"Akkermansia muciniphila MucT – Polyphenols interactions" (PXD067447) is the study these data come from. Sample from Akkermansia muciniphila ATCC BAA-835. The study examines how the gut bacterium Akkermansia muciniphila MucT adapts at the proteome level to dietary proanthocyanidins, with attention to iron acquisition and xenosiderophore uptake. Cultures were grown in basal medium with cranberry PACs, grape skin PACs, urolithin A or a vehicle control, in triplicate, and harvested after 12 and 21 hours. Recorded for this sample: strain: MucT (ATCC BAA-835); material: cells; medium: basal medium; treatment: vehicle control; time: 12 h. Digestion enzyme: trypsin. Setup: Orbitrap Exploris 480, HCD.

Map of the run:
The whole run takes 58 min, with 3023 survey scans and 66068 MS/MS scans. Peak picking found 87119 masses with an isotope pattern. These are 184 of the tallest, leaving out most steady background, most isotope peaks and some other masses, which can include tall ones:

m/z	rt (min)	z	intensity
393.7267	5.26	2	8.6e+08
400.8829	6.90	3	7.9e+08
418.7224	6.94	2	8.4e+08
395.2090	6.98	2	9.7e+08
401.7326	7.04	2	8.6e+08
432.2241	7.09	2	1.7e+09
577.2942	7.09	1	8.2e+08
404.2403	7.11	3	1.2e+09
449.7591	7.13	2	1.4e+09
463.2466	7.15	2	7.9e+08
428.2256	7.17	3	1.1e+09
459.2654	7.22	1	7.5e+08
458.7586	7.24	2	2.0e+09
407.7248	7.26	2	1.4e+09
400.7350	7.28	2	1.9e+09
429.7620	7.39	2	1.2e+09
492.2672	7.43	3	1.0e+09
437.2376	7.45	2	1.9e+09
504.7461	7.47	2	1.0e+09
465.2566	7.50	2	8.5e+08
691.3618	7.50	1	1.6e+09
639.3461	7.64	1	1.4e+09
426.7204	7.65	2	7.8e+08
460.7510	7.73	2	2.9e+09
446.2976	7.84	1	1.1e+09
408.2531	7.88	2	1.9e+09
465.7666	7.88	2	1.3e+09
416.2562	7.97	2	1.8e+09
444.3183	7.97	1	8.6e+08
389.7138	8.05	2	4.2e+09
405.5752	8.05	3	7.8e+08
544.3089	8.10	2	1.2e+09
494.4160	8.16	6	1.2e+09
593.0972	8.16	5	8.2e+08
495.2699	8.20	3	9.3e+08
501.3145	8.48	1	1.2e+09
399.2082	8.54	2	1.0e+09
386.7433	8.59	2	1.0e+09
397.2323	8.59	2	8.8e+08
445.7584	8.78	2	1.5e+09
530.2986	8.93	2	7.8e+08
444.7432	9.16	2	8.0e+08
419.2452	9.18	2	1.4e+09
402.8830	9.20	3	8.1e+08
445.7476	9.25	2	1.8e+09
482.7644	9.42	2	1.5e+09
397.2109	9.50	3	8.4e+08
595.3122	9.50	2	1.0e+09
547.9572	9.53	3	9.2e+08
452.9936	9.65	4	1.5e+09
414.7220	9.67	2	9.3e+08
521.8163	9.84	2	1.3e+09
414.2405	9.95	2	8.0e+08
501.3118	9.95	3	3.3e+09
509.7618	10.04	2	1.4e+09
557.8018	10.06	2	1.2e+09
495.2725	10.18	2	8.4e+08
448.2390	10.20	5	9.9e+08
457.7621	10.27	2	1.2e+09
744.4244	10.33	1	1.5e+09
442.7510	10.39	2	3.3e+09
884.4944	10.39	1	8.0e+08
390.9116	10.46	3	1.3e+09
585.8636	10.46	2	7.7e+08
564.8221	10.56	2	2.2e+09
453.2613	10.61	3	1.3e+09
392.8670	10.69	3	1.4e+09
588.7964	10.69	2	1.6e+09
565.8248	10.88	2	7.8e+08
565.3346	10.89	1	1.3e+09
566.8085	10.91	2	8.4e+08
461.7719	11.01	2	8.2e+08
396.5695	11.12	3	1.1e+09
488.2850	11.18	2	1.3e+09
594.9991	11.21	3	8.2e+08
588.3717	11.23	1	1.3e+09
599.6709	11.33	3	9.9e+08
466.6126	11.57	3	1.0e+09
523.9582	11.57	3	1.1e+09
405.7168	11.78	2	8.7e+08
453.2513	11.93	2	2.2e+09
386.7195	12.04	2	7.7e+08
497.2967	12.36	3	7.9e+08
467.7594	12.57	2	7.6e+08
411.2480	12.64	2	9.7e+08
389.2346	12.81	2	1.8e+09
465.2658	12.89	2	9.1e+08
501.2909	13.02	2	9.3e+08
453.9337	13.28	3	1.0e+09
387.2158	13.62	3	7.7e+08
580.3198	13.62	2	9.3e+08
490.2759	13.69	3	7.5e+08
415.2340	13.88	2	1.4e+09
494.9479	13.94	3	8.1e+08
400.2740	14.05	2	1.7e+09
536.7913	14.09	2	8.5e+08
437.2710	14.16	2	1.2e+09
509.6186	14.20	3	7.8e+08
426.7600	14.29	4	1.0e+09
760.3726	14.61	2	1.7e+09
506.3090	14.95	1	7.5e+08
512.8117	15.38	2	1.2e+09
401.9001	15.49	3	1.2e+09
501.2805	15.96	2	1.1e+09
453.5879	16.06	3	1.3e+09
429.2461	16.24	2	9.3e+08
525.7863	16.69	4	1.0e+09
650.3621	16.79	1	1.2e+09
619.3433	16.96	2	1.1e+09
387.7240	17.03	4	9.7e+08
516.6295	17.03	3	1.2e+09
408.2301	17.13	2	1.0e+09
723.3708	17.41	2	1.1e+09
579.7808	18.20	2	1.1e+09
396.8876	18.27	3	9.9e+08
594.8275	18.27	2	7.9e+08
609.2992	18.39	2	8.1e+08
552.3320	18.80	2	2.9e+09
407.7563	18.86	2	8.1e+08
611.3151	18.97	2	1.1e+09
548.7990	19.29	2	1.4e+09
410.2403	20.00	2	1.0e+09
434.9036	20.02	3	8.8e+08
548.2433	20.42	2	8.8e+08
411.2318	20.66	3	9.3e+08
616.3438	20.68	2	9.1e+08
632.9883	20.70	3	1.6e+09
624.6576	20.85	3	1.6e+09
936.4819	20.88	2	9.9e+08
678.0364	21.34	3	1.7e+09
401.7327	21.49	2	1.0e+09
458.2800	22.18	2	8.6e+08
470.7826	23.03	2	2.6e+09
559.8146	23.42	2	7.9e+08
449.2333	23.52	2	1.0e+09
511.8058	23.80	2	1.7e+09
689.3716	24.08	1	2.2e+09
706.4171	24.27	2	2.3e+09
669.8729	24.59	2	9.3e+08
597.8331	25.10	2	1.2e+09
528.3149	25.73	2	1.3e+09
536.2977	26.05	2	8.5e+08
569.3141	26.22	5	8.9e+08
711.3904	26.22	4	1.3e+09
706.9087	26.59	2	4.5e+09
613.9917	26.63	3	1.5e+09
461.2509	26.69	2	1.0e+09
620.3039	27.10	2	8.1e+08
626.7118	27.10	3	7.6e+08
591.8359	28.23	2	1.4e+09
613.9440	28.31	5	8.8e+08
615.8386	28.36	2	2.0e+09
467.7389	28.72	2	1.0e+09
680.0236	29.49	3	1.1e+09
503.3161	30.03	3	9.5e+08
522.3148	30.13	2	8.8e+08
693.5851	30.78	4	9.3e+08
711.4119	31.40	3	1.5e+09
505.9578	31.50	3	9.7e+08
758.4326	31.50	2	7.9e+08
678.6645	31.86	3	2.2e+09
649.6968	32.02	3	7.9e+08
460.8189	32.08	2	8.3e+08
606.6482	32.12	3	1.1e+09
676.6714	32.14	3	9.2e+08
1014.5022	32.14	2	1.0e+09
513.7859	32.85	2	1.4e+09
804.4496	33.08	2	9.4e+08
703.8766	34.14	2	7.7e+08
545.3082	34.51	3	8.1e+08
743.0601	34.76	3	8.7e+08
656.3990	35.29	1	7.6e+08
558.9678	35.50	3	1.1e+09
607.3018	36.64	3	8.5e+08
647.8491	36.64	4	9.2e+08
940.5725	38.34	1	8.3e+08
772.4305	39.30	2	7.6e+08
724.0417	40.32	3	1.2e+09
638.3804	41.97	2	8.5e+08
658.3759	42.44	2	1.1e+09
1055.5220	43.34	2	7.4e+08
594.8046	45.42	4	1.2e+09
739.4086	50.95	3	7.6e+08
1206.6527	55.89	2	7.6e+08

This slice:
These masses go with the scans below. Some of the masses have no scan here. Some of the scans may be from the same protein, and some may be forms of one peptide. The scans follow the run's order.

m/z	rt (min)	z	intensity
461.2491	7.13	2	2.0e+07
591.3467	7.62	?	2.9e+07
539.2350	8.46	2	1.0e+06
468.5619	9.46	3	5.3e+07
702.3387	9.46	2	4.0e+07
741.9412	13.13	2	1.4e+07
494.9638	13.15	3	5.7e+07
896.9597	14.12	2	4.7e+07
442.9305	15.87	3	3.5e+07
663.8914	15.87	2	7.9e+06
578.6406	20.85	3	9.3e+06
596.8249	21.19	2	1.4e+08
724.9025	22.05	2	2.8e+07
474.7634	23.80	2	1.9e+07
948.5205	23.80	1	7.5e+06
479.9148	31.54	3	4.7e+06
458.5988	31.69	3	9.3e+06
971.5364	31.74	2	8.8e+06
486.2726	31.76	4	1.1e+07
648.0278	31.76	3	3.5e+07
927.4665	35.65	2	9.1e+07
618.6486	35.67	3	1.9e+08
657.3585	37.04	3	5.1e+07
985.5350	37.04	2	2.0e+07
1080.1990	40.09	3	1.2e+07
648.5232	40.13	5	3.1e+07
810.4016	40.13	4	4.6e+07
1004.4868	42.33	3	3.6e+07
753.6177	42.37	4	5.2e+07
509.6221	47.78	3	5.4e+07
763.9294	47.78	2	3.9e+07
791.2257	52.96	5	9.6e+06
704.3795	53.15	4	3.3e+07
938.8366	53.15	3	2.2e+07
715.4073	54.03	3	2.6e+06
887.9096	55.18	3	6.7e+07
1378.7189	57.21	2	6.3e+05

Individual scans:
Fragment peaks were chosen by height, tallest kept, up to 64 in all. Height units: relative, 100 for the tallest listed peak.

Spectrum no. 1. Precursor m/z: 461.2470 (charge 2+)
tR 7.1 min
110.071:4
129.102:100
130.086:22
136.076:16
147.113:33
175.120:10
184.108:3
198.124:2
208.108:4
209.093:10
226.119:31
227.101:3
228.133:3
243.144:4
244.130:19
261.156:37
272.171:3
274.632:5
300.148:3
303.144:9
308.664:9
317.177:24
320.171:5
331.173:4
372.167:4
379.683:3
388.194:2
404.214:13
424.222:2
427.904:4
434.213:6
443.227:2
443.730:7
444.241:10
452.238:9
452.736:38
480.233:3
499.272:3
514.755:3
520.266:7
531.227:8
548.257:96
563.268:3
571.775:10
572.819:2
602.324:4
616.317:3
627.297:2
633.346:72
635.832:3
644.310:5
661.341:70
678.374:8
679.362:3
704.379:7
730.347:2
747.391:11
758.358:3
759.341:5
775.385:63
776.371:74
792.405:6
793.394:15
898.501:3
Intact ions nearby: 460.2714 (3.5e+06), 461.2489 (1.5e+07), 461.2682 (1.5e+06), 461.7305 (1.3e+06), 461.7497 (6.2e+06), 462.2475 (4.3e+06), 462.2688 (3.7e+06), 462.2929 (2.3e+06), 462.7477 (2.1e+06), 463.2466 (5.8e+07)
Annotation:
147.113,y1 +K
261.156,y2 +N
602.324,y5 +NNI
320.171,b2 +YR
434.213,b3 +N
548.257,b4 +N
274.632,b4^2+
661.341,b5 +I
331.173,b5^2+
775.385,b6 +N
388.194,b6^2+
129.102,y1-18
130.086,y1-17
243.144,y2-18
244.130,y2-17
303.144,b2-17
531.227,b4-17
644.310,b5-17
758.358,b6-17
379.683,b6-17^2+
520.266,a4
633.346,a5
747.391,a6
452.238,p-18^2+
452.736,p-17^2+
228.133,NI internal
136.076,immonium Y
Suggested sequence: YRNNINK
Confidence: probable

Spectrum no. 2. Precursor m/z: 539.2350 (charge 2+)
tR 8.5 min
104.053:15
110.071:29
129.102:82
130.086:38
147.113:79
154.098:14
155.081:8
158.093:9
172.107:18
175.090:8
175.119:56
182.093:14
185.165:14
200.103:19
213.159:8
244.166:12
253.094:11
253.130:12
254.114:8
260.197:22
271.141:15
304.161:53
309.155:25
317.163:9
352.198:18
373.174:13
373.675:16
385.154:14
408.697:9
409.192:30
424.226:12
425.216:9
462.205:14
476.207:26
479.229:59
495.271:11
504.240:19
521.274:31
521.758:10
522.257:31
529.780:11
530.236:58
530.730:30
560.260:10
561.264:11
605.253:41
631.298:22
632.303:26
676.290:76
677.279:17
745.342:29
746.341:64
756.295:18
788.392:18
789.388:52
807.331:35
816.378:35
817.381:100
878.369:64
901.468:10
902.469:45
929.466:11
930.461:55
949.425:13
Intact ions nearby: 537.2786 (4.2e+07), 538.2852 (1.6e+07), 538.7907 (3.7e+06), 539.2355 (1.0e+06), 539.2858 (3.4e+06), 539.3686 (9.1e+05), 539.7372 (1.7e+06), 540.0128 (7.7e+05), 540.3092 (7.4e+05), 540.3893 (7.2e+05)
Annotation:
175.119,y1 +R
304.161,y2 +E
476.207,y4 +GD
605.253,y5 +E
676.290,y6 +A
807.331,y7 +M
878.369,y8 +A
200.103,b2 +QA
271.141,b3 +A
158.093,y1-17
182.093,b2-18
253.130,b3-18
254.114,b3-17
385.154,b4-17
756.295,b8-18
172.107,a2
530.236,p-18^2+
104.053,immonium M
Suggested sequence: QAAMAEGDER
Confidence: confident

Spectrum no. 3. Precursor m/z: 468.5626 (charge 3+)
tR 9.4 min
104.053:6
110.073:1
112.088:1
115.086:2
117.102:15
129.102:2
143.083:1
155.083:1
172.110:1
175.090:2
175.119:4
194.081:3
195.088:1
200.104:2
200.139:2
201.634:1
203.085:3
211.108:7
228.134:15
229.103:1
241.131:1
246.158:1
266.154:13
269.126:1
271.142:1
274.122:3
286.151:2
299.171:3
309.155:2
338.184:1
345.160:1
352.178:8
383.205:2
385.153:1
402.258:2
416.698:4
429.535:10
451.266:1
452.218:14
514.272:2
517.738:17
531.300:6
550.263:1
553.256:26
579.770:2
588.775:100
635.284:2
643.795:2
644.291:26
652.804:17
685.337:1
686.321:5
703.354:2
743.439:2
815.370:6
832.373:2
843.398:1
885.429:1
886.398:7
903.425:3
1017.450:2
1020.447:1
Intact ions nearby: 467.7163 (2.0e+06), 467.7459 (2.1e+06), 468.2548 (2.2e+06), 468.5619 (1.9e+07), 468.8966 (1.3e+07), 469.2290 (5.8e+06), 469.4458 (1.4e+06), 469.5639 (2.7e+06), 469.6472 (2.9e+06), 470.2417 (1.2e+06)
Annotation:
175.119,y1 +R
246.158,y2 +A
402.258,y3 +R
201.634,y3^2+
531.300,y4 +E
266.154,y4^2+
703.354,y6 +GD
352.178,y6^2+
416.698,y7^2+ +E
903.425,y8 +A
452.218,y8^2+
517.738,y9^2+ +M
553.256,y10^2+ +A
588.775,y11^2+ +A
652.804,y12^2+ +Q
228.134,b2 +VQ
299.171,b3 +A
579.770,b11^2+
514.272,y4-17
685.337,y6-18
686.321,y6-17
815.370,y7-17
886.398,y8-17
1017.450,y9-17
643.795,y12-18^2+
644.291,y12-17^2+
211.108,b2-17
200.139,a2
115.086,AA-28 internal
143.083,AA internal
172.110,QA-28 internal
175.090,AM-28 internal
200.104,QA internal
203.085,AM internal
271.142,QAA internal
274.122,AAM internal
286.151,ER internal
345.160,AAMA internal
104.053,immonium M
112.088,immonium R-17
Suggested sequence: VQAAMAEGDERAR
Confidence: confident

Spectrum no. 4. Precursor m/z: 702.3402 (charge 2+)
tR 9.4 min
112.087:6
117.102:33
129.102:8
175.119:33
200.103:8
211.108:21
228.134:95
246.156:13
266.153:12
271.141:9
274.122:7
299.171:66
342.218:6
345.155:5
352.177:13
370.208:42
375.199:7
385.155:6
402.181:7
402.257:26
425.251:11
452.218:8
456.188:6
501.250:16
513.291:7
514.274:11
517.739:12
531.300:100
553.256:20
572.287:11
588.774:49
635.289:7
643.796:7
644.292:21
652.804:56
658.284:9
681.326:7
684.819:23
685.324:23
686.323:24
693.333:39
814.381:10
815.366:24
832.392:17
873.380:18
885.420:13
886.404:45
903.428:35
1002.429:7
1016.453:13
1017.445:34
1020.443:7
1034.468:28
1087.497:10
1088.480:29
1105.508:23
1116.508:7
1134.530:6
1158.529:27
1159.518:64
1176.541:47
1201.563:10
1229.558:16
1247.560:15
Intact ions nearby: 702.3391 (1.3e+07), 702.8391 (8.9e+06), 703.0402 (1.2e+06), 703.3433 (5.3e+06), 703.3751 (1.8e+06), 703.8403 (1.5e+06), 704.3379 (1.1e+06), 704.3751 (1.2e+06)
Same neutral mass as scan 3, in a different charge state and at about the same time. The peaks in common include that scan's y4, y6^2+, y8, y8^2+, y9^2+, y10^2+, y11^2+ and y12^2+.
Annotation:
175.119,y1 +R
246.156,y2 +A
402.257,y3 +R
531.300,y4 +E
352.177,y6^2+ +GD
832.392,y7 +E
903.428,y8 +A
452.218,y8^2+
1034.468,y9 +M
517.739,y9^2+
1105.508,y10 +A
553.256,y10^2+
1176.541,y11 +A
588.774,y11^2+
652.804,y12^2+ +Q
228.134,b2 +VQ
299.171,b3 +A
370.208,b4 +A
501.250,b5 +M
572.287,b6 +A
873.380,b9 +EGD
1158.529,b11 +ER
1229.558,b12 +A
513.291,y4-18
514.274,y4-17
686.323,y6-17
814.381,y7-18
815.366,y7-17
885.420,y8-18
886.404,y8-17
1016.453,y9-18
1017.445,y9-17
1087.497,y10-18
1088.480,y10-17
1159.518,y11-17
643.796,y12-18^2+
644.292,y12-17^2+
211.108,b2-17
1201.563,a12
693.333,p-18^2+
200.103,QA internal
271.141,QAA internal
274.122,AAM internal
402.181,QAAM internal
112.087,immonium R-17
Suggested sequence: VQAAMAEGDERAR
Confidence: confident

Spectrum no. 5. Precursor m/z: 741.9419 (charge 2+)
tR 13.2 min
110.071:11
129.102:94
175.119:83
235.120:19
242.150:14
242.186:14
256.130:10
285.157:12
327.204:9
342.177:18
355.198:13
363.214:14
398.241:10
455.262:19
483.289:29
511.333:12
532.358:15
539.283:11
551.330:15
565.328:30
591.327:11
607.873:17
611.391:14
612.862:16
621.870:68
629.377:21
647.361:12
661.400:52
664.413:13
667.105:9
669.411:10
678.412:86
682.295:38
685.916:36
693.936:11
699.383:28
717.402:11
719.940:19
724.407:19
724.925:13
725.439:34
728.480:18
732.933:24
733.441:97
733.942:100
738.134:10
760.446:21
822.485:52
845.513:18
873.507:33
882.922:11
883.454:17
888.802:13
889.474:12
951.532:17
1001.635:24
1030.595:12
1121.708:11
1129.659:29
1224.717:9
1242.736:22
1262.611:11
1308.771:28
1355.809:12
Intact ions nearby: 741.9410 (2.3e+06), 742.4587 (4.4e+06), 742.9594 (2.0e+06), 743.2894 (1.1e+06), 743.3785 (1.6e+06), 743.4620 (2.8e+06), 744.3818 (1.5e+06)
Annotation:
175.119,y1 +R
532.358,y4 +KTK
661.400,y5 +E
242.150,b2 +IQ
511.333,b4 +LR
822.485,b7 +VPD
951.532,b8 +E
1308.771,b11 +KTK
1224.717,y10-17
612.862,y10-17^2+
732.933,p-18^2+
Suggested sequence: IQLRVPDEKTKR
Confidence: probable

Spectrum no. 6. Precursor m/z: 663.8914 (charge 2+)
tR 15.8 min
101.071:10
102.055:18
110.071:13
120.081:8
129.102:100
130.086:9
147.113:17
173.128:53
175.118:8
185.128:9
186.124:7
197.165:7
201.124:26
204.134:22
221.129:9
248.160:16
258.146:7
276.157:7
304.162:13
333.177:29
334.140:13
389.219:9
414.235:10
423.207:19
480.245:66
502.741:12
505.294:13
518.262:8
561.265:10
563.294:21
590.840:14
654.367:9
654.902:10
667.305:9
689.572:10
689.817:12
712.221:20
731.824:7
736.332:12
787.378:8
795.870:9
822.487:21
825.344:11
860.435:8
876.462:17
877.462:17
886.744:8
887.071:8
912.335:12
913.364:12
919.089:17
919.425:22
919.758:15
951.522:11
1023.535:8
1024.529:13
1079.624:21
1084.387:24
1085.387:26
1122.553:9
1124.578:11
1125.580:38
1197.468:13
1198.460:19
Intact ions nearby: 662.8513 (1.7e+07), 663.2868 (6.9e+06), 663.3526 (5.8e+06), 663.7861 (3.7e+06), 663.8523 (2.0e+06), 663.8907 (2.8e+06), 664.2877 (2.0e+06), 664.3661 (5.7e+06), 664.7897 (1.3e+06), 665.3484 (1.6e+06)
Relative to scan 5, the neutral mass is about 156.10 Da lighter. The peaks in common include scan 5's b7 and b8. Moved by the same mass: scan 5's y5 to 505.294 (y4 here).
Annotation:
147.113,y1 +K
248.160,y2 +T
505.294,y4 +EK
822.487,b7
951.522,b8 +E
1079.624,b9 +K
590.840,b10^2+ +T
129.102,y1-18
130.086,y1-17
101.071,immonium Q
102.055,immonium E
Suggested sequence: IQLRVPDEKTK
Confidence: probable

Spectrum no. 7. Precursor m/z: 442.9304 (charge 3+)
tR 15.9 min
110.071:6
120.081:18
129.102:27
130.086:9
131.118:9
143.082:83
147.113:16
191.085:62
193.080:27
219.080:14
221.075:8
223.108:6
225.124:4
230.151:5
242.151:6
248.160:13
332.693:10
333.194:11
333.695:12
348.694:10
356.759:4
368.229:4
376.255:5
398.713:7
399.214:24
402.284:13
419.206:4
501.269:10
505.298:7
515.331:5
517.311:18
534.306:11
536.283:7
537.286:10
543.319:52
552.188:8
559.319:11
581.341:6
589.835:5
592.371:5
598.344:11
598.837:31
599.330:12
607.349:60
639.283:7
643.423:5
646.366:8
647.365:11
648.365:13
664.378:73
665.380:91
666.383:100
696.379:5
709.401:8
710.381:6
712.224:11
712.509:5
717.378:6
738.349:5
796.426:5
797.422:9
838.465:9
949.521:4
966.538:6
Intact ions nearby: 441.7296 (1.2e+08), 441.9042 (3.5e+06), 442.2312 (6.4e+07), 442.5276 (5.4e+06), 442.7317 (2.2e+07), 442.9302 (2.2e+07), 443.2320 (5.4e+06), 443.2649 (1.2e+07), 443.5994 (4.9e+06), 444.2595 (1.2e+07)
Same neutral mass as scan 6, in a different charge state and at about the same time. Shared peaks include that scan's y1, y2 and y4.
Annotation:
147.113,y1 +K
248.160,y2 +T
376.255,y3 +K
505.298,y4 +E
717.378,y6 +PD
543.319,y9^2+ +LRV
607.349,y10^2+ +Q
242.151,b2 +IQ
129.102,y1-18
130.086,y1-17
230.151,y2-18
598.344,y10-18^2+
598.837,y10-17^2+
225.124,b2-17
Suggested sequence: IQLRVPDEKTK
Confidence: confident

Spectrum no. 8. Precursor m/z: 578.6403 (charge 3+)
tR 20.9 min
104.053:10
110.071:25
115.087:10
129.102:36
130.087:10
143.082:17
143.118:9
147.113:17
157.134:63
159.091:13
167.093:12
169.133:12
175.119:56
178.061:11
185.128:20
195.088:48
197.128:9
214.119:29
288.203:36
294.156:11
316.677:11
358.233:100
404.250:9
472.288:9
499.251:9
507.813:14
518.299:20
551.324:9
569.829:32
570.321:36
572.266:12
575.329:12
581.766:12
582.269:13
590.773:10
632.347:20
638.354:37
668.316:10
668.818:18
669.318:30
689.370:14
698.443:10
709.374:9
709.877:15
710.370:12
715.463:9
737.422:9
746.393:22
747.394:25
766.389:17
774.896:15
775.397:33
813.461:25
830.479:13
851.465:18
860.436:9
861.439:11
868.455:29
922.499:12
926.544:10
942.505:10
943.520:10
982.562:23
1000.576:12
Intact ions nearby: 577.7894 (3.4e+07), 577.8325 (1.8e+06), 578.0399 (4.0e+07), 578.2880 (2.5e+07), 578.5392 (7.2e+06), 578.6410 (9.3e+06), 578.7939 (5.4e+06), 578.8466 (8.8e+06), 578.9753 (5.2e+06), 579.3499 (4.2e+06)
Annotation:
147.113,y1 +K
404.250,y4 +SGL
551.324,y5 +F
638.354,y6 +S
737.422,y7 +V
851.465,y8 +N
922.499,y9 +A
709.374,y13^2+
774.896,y14^2+ +M
185.128,b2 +AL
710.370,b6
129.102,y1-18
130.087,y1-17
766.389,y14-17^2+
157.134,a2
104.053,immonium M
110.071,immonium H
709.877,y13^2+ isotope
775.397,y14^2+ isotope
Suggested sequence: ALMKEHTANVSFSGLK selected as M+1
Confidence: confident

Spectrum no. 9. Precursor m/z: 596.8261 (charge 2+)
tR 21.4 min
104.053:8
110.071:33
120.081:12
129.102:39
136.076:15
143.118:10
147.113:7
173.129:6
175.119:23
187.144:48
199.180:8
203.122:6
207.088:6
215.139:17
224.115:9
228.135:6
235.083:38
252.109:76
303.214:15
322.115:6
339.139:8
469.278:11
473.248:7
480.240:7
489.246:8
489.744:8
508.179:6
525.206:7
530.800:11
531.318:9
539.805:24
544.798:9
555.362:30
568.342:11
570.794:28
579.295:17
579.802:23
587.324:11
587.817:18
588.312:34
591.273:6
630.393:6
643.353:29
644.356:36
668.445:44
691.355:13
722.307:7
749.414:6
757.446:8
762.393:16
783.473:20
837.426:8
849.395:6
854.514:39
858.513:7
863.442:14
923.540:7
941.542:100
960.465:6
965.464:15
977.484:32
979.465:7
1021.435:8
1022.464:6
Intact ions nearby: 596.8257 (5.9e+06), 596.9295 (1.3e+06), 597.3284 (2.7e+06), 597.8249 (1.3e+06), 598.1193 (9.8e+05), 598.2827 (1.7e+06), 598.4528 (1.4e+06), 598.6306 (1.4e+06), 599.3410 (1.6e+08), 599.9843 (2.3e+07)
Annotation:
175.119,y1 +R
555.362,y5
668.445,y6 +L
783.473,y7 +D
854.514,y8 +A
941.542,y9 +S
539.805,y10^2+ +H
252.109,b2 +NH
339.139,b3 +S
525.206,b5 +AD
923.540,y9-18
530.800,y10-18^2+
235.083,b2-17
322.115,b3-17
508.179,b5-17
224.115,a2
587.817,p-18^2+
588.312,p-17^2+
110.071,immonium H
Suggested sequence: NHSADLPGIIR
Confidence: confident

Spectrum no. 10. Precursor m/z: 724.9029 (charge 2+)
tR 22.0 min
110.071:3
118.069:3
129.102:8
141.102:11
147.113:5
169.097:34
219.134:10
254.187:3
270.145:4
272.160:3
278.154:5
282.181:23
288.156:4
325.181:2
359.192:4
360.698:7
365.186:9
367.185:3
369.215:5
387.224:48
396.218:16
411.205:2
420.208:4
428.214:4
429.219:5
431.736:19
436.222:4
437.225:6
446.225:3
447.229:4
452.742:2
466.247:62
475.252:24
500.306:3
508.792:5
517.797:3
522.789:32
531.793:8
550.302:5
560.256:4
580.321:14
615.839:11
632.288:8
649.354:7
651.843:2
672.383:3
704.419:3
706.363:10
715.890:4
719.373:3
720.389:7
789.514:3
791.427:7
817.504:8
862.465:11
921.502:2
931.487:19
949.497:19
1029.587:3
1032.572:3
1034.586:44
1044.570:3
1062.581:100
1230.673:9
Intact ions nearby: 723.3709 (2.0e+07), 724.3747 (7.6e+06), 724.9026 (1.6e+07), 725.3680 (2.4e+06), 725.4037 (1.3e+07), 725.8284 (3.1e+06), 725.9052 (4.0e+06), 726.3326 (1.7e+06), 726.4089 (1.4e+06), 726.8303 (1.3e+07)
Annotation:
219.134,y2 +LS
387.224,y4 +PA
500.306,y5 +L
649.354,b6
720.389,b7 +A
360.698,b7^2+
791.427,b8 +A
396.218,b8^2+
862.465,b9 +A
431.736,b9^2+
949.497,b10 +S
475.252,b10^2+
1062.581,b11 +L
531.793,b11^2+
580.321,b12^2+ +P
1230.673,b13 +A
615.839,b13^2+
672.383,b14^2+ +L
272.160,y3-18
369.215,y4-18
931.487,b10-18
466.247,b10-18^2+
1044.570,b11-18
522.789,b11-18^2+
921.502,a10
1034.586,a11
715.890,p-18^2+
141.102,PA-28 internal
169.097,PA internal
282.181,LPA internal
110.071,immonium H
Suggested sequence: RHGQAVAAASLPALS
Confidence: confident

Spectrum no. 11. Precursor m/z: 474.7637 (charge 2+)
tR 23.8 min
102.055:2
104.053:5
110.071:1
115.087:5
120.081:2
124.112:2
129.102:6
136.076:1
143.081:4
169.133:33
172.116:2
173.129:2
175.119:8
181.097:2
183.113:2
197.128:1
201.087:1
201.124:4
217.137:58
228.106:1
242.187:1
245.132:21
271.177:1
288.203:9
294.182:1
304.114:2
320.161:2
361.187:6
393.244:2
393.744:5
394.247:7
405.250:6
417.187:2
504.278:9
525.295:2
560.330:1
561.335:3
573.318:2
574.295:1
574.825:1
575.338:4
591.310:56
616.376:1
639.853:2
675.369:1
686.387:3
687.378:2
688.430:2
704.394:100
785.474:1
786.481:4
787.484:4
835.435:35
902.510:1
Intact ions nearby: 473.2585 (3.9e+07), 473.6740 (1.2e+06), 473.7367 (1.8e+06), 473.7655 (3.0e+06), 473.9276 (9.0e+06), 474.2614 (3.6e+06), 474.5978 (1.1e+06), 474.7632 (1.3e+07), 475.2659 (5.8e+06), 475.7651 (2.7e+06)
Annotation:
175.119,y1 +R
288.203,y2 +L
504.278,y4 +SE
591.310,y5 +S
704.394,y6 +I
835.435,y7 +M
245.132,b2 +IM
271.177,y2-17
686.387,y6-18
217.137,a2
173.129,IS-28 internal
183.113,IS-18 internal
201.124,IS internal
304.114,SSE internal
102.055,immonium E
104.053,immonium M
Suggested sequence: IMISSELR
Confidence: confident

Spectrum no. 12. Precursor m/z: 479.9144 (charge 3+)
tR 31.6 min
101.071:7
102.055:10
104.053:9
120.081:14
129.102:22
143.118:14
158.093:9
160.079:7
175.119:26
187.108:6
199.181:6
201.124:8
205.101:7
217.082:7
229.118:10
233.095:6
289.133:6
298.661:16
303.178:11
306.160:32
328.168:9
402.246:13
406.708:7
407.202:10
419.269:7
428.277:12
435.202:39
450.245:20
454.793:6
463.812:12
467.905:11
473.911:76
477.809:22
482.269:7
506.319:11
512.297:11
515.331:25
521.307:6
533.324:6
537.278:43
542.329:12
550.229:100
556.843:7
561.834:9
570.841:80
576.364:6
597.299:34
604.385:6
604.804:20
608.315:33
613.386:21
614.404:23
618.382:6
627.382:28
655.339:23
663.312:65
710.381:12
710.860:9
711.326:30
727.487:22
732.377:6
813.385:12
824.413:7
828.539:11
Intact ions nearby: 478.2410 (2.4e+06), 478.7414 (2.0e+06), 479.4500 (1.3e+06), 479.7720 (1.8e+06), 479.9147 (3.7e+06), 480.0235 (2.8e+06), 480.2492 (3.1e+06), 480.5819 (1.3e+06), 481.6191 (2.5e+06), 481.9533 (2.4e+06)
Annotation:
175.119,y1 +R
303.178,y2 +Q
450.245,y3 +F
537.278,y4 +S
608.315,y5 +A
711.326,y6 +C
824.413,y7 +L
655.339,y11^2+
158.093,y1-17
482.269,b4-17
597.299,b5-17
298.661,b5-18^2+
710.381,b6-17
813.385,b7-17
406.708,b7-18^2+
407.202,b7-17^2+
101.071,a1
473.911,p-18^3+
120.081,immonium F
Suggested sequence: QTLRDLCASFQR
Confidence: likely
Close rivals: QTLRDICASFQR (unlikely)
Mass alone cannot separate the I and L versions.

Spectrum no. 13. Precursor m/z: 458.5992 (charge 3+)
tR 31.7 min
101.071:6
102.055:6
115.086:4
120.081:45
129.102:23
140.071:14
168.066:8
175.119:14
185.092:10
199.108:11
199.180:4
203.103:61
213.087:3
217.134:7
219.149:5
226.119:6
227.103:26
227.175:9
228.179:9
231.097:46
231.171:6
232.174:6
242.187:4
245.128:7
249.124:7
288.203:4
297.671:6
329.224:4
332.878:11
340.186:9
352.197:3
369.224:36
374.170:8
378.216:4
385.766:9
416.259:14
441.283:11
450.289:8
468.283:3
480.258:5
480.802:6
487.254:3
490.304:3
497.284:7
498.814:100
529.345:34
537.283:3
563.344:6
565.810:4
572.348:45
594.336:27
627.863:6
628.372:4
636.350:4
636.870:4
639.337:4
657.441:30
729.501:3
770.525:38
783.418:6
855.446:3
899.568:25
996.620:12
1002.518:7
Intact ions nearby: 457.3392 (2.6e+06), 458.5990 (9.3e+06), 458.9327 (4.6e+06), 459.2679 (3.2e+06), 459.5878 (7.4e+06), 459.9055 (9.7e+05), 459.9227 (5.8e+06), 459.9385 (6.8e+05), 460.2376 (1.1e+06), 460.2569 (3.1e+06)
Annotation:
175.119,y1 +R
288.203,y2 +L
416.259,y3 +Q
529.345,y4 +I
657.441,y5 +K
329.224,y5^2+
770.525,y6 +L
385.766,y6^2+
899.568,y7 +E
450.289,y7^2+
996.620,y8 +P
498.814,y8^2+
332.878,y8^3+
572.348,y9^2+ +F
636.870,y10^2+ +E
231.097,b2 +TE
441.283,y7-18^2+
490.304,y8-17^2+
563.344,y9-18^2+
627.863,y10-18^2+
213.087,b2-18
203.103,a2
199.108,PE-28 internal
217.134,FP-28 internal
227.103,PE internal
242.187,LK internal
245.128,FP internal
340.186,PEL internal
374.170,EFP internal
468.283,PELK internal
487.254,FPEL internal
101.071,immonium Q
102.055,immonium E
120.081,immonium F
Suggested sequence: TEFPELKIQLR
Confidence: confident
Looks chimeric with: VFKFNFPQPPR/3 at m/z 459.59, with y3 369.224, y4 497.284, y5 594.336, b5 636.350, b6 783.418, y7 855.446, y8 1002.518

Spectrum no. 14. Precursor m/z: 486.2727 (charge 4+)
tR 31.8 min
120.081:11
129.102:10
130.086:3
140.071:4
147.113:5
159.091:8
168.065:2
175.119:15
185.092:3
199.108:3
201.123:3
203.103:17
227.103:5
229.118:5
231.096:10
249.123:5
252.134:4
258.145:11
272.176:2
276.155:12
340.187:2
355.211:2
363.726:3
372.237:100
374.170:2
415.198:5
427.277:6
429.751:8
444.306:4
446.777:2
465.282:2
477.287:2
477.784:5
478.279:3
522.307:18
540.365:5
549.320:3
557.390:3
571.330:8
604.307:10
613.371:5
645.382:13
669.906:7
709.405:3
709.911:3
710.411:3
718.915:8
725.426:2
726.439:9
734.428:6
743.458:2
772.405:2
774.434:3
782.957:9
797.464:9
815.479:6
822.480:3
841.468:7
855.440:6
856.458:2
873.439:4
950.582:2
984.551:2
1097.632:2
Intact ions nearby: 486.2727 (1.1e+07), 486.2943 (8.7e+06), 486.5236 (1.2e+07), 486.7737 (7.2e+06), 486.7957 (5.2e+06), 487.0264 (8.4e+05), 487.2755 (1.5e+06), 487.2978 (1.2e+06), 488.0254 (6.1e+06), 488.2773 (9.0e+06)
Relative to scan 13, the neutral mass is about 568.29 Da heavier. Shared peaks include scan 13's b2. Shifted by that mass, divided by the ion's charge: that scan's y3 to 984.551 (y8 here), y4 to 1097.632 (y9 here), y5^2+ to 613.371 (y10^2+ here), y6^2+ to 669.906 (y11^2+ here), y7^2+ to 734.428 (y12^2+ here).
Annotation:
147.113,y1 +K
276.155,y2 +E
984.551,y8
1097.632,y9 +I
549.320,y9^2+
613.371,y10^2+ +K
669.906,y11^2+ +L
734.428,y12^2+ +E
782.957,y13^2+ +P
522.307,y13^3+
571.330,y14^3+ +F
231.096,b2 +TE
129.102,y1-18
130.086,y1-17
258.145,y2-18
725.426,y12-18^2+
774.434,y13-17^2+
718.915,b12-18^2+
203.103,a2
340.187,PEL internal
374.170,EFP internal
120.081,immonium F
Suggested sequence: TEFPELKIQLRVPDEK
Confidence: confident

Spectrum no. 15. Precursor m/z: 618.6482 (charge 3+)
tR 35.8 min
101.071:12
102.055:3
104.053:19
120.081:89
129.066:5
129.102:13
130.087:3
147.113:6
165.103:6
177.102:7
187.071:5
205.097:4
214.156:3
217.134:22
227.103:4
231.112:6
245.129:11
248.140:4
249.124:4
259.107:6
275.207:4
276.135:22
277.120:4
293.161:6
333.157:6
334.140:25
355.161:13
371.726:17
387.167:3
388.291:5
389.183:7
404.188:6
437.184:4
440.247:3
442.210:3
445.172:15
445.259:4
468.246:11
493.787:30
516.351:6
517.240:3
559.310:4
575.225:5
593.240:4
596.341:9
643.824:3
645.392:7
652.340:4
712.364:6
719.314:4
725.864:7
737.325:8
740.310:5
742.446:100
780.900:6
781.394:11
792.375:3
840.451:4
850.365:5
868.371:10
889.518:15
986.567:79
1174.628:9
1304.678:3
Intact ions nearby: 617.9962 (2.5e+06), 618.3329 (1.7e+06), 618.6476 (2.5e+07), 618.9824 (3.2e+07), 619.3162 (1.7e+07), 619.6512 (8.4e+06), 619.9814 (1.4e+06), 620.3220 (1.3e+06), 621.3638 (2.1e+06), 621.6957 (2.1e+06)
Annotation:
147.113,y1 +K
275.207,y2 +K
388.291,y3 +L
516.351,y4 +Q
645.392,y5 +E
742.446,y6 +P
371.726,y6^2+
889.518,y7 +F
445.259,y7^2+
986.567,y8 +P
493.787,y8^2+
559.310,y9^2+ +M
1174.628,y10 +G
652.340,y11^2+ +E
129.066,b2 +AG
276.135,b3 +F
404.188,b4 +Q
737.325,b7 +FEG
868.371,b8 +M
129.102,y1-18
130.087,y1-17
643.824,y11-17^2+
780.900,y13-18^2+
781.394,y13-17^2+
387.167,b4-17
719.314,b7-18
101.071,a2
248.140,a3
177.102,GF-28 internal
187.071,EG internal
205.097,GF internal
217.134,PF-28 internal
227.103,PE internal
245.129,PF internal
249.124,FE-28 internal
259.107,FE-18 internal
277.120,FE internal
333.157,GFQ internal
334.140,FEG internal
355.161,PEQ internal
468.246,PEQL internal
596.341,PEQLK internal
712.364,PFPEQL internal
102.055,immonium E
104.053,immonium M
120.081,immonium F
Suggested sequence: AGFQFEGMPFPEQLKK
Confidence: confident

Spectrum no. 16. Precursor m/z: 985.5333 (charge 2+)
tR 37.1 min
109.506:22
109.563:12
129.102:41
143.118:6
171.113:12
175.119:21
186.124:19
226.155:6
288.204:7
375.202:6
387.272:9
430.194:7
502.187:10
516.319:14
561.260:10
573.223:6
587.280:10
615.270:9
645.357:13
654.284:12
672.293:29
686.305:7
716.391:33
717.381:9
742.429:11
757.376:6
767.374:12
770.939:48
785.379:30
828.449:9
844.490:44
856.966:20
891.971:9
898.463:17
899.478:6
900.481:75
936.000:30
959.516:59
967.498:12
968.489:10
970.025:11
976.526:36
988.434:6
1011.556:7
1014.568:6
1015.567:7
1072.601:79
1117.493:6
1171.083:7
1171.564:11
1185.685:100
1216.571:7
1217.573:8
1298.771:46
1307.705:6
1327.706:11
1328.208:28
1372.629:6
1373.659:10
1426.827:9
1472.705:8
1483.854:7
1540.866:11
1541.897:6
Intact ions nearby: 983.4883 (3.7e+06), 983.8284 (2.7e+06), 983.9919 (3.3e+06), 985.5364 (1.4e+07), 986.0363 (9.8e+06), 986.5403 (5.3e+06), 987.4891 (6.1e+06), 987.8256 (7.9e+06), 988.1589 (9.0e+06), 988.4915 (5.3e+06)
Annotation:
175.119,y1 +R
288.204,y2 +L
387.272,y3 +V
516.319,y4 +E
645.357,y5 +E
716.391,y6 +A
844.490,y7 +K
959.516,y8 +D
1072.601,y9 +I
1185.685,y10 +I
1298.771,y11 +I
1426.827,y12 +Q
1483.854,y13 +G
742.429,y13^2+
1540.866,y14 +G
770.939,y14^2+
828.449,y15^2+ +D
856.966,y16^2+ +G
900.481,y17^2+ +S
936.000,y18^2+ +A
171.113,b2 +VA
430.194,b5 +SGD
672.293,b8 +GGQ
785.379,b9 +I
898.463,b10 +I
1011.556,b11 +I
891.971,y17-17^2+
654.284,b8-18
767.374,b9-18
1307.705,b14-18
143.118,a2
976.526,p-18^2+
Suggested sequence: VASGDGGQIIIDKAEEVLR
Confidence: confident

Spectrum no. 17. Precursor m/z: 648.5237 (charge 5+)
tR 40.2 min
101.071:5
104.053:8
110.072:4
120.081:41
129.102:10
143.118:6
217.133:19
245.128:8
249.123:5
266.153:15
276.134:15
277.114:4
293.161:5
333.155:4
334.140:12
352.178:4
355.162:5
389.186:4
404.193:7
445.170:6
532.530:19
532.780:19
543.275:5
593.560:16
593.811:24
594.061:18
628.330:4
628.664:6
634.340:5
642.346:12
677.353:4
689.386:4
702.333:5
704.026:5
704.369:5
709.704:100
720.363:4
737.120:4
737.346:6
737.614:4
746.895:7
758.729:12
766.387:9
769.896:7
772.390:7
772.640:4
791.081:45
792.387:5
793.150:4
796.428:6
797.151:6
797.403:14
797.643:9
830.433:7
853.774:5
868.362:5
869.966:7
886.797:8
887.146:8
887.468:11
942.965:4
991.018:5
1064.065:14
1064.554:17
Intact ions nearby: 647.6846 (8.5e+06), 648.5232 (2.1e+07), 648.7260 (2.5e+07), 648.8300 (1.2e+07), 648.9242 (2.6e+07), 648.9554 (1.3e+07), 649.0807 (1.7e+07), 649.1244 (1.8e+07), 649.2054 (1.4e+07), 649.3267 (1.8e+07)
Against scan 15, this peptide measures about 1384.66 Da heavier. The peaks in common include that scan's b3, b4 and b8.
Annotation:
266.153,y4^2+
352.178,y6^2+ +GD
702.333,y13^2+
766.387,y14^2+ +K
830.433,y15^2+ +K
634.340,y17^3+ +QL
677.353,y18^3+ +E
709.704,y19^3+ +P
758.729,y20^3+ +F
791.081,y21^3+ +P
853.774,y23^3+ +GM
276.134,b3 +AGF
404.193,b4 +Q
868.362,b8
101.071,a2
217.133,PF-28 internal
245.128,PF internal
333.155,GFQ internal
334.140,FEG internal
355.162,PEQ internal
104.053,immonium M
120.081,immonium F
Suggested sequence: AGFQFEGMPFPEQLKKVQAAMAEGDERAR
Confidence: probable

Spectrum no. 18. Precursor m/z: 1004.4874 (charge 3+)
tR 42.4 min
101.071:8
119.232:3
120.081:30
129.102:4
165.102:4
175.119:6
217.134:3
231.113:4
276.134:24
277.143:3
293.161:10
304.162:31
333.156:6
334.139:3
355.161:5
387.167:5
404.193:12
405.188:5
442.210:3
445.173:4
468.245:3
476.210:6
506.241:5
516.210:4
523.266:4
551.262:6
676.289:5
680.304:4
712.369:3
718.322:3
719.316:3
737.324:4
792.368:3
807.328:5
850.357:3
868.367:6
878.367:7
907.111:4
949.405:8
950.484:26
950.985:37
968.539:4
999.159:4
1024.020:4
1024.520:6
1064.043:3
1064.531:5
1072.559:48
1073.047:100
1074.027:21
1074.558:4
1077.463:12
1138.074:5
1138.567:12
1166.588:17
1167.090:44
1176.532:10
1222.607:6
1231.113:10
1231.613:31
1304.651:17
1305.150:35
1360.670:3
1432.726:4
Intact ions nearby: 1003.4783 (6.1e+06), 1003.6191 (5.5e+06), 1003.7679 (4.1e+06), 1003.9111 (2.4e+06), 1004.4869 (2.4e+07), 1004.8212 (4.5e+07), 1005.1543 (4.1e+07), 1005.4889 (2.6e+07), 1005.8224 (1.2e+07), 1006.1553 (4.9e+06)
Compared with scan 17, this peptide measures about 227.14 Da lighter. The peaks in common include that scan's b3, b4 and b8.
Annotation:
175.119,y1 +R
304.162,y2 +E
476.210,y4 +GD
676.289,y6 +AE
807.328,y7 +M
878.367,y8 +A
949.405,y9 +A
1077.463,y10 +Q
1176.532,y11 +V
1432.726,y13 +KK
950.484,y17^2+
1024.020,y18^2+ +F
1138.074,y20^2+ +MP
276.134,b3 +AGF
404.193,b4 +Q
551.262,b5 +F
680.304,b6 +E
737.324,b7 +G
868.367,b8 +M
387.167,b4-17
719.316,b7-18
850.357,b8-18
101.071,a2
523.266,a5
333.156,GFQ internal
334.139,FEG internal
355.161,PEQ internal
468.245,PEQL internal
712.369,PFPEQL internal
120.081,immonium F
950.985,y17^2+ isotope
1024.520,y18^2+ isotope
1138.567,y20^2+ isotope
Suggested sequence: AGFQFEGMPFPEQLKKVQAAMAEGDER
Confidence: confident

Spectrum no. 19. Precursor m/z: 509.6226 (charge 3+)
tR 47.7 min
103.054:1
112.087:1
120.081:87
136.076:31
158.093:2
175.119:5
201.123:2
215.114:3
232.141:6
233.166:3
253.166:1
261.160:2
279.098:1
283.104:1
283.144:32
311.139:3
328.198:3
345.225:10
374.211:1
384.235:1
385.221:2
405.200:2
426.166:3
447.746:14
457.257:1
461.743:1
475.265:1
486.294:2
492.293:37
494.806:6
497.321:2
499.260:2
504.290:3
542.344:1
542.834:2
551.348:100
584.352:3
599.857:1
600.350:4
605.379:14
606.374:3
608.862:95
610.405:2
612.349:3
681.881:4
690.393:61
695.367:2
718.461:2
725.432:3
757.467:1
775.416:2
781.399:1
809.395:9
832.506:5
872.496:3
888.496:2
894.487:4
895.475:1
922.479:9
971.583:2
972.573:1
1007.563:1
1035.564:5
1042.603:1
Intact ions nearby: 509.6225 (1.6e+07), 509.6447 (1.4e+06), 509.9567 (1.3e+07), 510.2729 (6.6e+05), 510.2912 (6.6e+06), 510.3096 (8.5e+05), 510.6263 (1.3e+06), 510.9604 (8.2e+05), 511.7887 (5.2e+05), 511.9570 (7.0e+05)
Annotation:
175.119,y1 +R
232.141,y2 +G
345.225,y3 +L
492.293,y4 +F
605.379,y5 +L
718.461,y6 +L
832.506,y7 +N
494.806,y8^2+ +R
551.348,y9^2+ +I
608.862,y10^2+ +D
690.393,y11^2+ +Y
311.139,b2 +FY
426.166,b3 +D
809.395,b6 +IRN
405.200,b6^2+
922.479,b7 +L
461.743,b7^2+
1035.564,b8 +L
158.093,y1-17
215.114,y2-17
328.198,y3-17
475.265,y4-17
971.583,y8-17
486.294,y8-17^2+
542.834,y9-17^2+
599.857,y10-18^2+
600.350,y10-17^2+
681.881,y11-17^2+
283.144,a2
781.399,a6
894.487,a7
1007.563,a8
233.166,LF-28 internal
261.160,LF internal
279.098,YD internal
384.235,IRN internal
385.221,DIR internal
497.321,IRNL internal
499.260,DIRN internal
112.087,immonium R-17
120.081,immonium F
136.076,immonium Y
Suggested sequence: FYDIRNLLFLGR
Confidence: confident

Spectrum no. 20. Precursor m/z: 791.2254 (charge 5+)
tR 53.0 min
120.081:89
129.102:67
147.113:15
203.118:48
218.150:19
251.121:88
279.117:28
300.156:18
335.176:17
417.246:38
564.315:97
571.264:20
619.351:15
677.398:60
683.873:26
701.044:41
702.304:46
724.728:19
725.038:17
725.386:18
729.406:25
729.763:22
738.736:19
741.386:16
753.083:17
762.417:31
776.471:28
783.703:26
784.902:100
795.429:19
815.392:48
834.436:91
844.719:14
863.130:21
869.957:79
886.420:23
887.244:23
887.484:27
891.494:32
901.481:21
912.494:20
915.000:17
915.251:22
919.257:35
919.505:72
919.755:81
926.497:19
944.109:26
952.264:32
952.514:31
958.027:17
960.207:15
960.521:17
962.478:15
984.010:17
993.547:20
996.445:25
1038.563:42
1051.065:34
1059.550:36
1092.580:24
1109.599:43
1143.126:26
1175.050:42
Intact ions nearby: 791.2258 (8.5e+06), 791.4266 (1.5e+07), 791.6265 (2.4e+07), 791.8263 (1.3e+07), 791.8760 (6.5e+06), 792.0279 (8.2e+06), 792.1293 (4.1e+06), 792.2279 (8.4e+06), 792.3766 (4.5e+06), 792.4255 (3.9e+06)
Annotation: no assignments
Suggested sequence: unassigned
Seems to contain ions of: RDPMAMLPFIGYHVGDYWQHWLDMGK/4 at m/z 791.62, with y1 147.113, y3 335.176, b5 571.264, b6 702.304, b7 815.392, y7 886.420

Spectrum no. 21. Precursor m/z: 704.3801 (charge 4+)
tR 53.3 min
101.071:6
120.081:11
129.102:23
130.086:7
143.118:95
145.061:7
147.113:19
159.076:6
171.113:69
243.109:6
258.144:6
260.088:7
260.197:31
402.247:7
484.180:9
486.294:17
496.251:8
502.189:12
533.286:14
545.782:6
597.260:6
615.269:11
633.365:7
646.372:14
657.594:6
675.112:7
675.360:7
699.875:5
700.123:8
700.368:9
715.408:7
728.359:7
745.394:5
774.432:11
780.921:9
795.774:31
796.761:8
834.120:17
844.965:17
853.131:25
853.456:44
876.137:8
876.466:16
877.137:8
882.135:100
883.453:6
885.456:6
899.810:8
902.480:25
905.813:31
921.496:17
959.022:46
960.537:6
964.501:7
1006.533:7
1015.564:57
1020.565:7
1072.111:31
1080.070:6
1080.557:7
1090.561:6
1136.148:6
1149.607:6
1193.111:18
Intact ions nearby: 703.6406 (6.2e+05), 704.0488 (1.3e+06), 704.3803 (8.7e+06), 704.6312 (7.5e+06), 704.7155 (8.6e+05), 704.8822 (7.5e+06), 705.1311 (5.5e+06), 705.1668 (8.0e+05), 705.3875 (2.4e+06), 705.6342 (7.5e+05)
Annotation:
147.113,y1 +K
260.197,y2 +L
486.294,y4 +PE
633.365,y5 +F
745.394,y12^2+
780.921,y13^2+ +A
844.965,y14^2+ +K
902.480,y15^2+ +D
959.022,y16^2+ +I
1015.564,y17^2+ +I
1072.111,y18^2+ +I
1136.148,y19^2+ +Q
795.774,y21^3+ +GG
834.120,y22^3+ +D
853.131,y23^3+ +G
882.135,y24^3+ +S
905.813,y25^3+ +A
171.113,b2 +VA
258.144,b3 +S
129.102,y1-18
130.086,y1-17
143.118,a2
699.875,p-18^4+
700.123,p-17^4+
145.061,SG internal
159.076,AS internal
243.109,GGQ internal
260.088,SGD internal
101.071,immonium Q
120.081,immonium F
700.368,p-17^4+ isotope
Suggested sequence: VASGDGGQIIIDKAEEVLRTEFPELK
Confidence: confident

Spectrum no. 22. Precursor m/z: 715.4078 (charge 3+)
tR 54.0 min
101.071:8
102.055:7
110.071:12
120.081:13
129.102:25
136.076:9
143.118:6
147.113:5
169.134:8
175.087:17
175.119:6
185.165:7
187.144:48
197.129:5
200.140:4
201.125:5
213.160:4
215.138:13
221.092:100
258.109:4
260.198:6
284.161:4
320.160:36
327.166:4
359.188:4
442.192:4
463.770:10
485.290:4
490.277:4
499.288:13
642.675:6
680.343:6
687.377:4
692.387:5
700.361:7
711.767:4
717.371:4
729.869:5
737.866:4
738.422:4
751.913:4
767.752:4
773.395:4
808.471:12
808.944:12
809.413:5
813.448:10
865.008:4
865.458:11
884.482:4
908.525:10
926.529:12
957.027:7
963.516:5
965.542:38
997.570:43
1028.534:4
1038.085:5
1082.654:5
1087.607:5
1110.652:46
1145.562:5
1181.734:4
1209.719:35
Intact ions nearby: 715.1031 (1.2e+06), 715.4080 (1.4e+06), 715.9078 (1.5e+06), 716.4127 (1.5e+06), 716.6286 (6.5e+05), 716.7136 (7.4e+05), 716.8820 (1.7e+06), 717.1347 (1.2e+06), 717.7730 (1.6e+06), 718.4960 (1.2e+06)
Annotation:
147.113,y1 +K
260.198,y2 +I
751.913,y13^2+
808.471,y14^2+ +I
865.008,y15^2+ +L
908.525,y16^2+ +S
965.542,y17^2+ +N
215.138,b2 +TI
1028.534,b10
129.102,y1-18
957.027,y17-17^2+
197.129,b2-18
884.482,b16-18^2+
187.144,a2
258.109,DAA internal
101.071,immonium Q
102.055,immonium E
120.081,immonium F
Suggested sequence: TINSLIEDAARQFNVLVIK
Confidence: probable

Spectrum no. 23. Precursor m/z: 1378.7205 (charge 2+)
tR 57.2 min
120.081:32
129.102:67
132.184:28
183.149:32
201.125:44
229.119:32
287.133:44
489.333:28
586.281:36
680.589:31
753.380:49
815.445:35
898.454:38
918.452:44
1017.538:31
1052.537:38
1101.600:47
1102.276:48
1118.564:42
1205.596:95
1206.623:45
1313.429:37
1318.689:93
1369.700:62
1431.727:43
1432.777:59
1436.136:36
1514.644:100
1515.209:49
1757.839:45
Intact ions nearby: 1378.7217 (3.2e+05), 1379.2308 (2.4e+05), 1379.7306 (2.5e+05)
Annotation: no assignments
Suggested sequence: no confident match

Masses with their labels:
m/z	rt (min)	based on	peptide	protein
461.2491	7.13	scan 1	YRNNINK	D-ribose pyranase (B2UPT8)
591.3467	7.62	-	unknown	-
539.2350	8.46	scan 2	QAAMAEGDER	ROK family protein (B2UPF0)
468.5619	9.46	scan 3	VQAAMAEGDERAR	ROK family protein (B2UPF0)
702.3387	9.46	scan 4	VQAAMAEGDERAR	ROK family protein (B2UPF0)
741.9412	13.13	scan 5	IQLRVPDEKTKR	ROK family protein (B2UPF0)
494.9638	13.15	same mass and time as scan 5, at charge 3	IQLRVPDEKTKR	ROK family protein (B2UPF0)
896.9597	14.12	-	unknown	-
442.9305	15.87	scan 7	IQLRVPDEKTK	ROK family protein (B2UPF0)
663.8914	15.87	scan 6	IQLRVPDEKTK	ROK family protein (B2UPF0)
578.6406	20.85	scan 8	ALMKEHTANVSFSGLK selected as M+1	tsaD
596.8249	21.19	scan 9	NHSADLPGIIR	tsaD
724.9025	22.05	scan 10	RHGQAVAAASLPALS	ROK family protein (B2UPF0)
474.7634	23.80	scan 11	IMISSELR	D-ribose pyranase (B2UPT8)
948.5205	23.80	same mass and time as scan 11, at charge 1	IMISSELR	D-ribose pyranase (B2UPT8)
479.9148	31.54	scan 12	QTLRDLCASFQR (I or L uncertain)	tsaD
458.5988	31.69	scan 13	TEFPELKIQLR	ROK family protein (B2UPF0)
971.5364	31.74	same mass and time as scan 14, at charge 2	TEFPELKIQLRVPDEK	ROK family protein (B2UPF0)
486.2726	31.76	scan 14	TEFPELKIQLRVPDEK	ROK family protein (B2UPF0)
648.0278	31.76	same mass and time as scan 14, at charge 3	TEFPELKIQLRVPDEK	ROK family protein (B2UPF0)
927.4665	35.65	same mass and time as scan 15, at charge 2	AGFQFEGMPFPEQLKK	ROK family protein (B2UPF0)
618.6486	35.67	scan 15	AGFQFEGMPFPEQLKK	ROK family protein (B2UPF0)
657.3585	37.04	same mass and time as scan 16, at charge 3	VASGDGGQIIIDKAEEVLR	ROK family protein (B2UPF0)
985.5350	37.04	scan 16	VASGDGGQIIIDKAEEVLR	ROK family protein (B2UPF0)
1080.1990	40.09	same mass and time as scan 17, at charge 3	AGFQFEGMPFPEQLKKVQAAMAEGDERAR	ROK family protein (B2UPF0)
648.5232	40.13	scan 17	AGFQFEGMPFPEQLKKVQAAMAEGDERAR	ROK family protein (B2UPF0)
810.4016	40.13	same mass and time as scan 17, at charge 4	AGFQFEGMPFPEQLKKVQAAMAEGDERAR	ROK family protein (B2UPF0)
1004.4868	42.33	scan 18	AGFQFEGMPFPEQLKKVQAAMAEGDER	ROK family protein (B2UPF0)
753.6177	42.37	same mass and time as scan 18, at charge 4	AGFQFEGMPFPEQLKKVQAAMAEGDER	ROK family protein (B2UPF0)
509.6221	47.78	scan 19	FYDIRNLLFLGR	ROK family protein (B2UPF0)
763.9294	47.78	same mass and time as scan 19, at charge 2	FYDIRNLLFLGR	ROK family protein (B2UPF0)
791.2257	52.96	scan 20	unknown	-
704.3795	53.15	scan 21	VASGDGGQIIIDKAEEVLRTEFPELK	ROK family protein (B2UPF0)
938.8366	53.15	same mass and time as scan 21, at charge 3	VASGDGGQIIIDKAEEVLRTEFPELK	ROK family protein (B2UPF0)
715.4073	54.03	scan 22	TINSLIEDAARQFNVLVIK	D-ribose pyranase (B2UPT8)
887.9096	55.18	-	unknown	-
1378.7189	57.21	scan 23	unknown	-

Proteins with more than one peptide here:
- Scans 1, 11 and 22: 3 peptides of D-ribose pyranase (Amuc_2159, B2UPT8). These scans cover residues 89-96, 109-115 and 129-147 of its 266 residues.
- Scans 2, 3, 4, 5, 6, 7, 10, 13, 14, 15, 16, 17, 18, 19 and 21: 13 peptides of ROK family protein (Amuc_0590, B2UPF0). These scans cover residues 349-377 and 397-460 of its 460 residues.
- Scans 8, 9 and 12: 3 peptides of tRNA N6-adenosine threonylcarbamoyltransferase (tsaD, B2UQZ0). These scans cover residues 59-69, 209-224 and 246-257 of its 360 residues.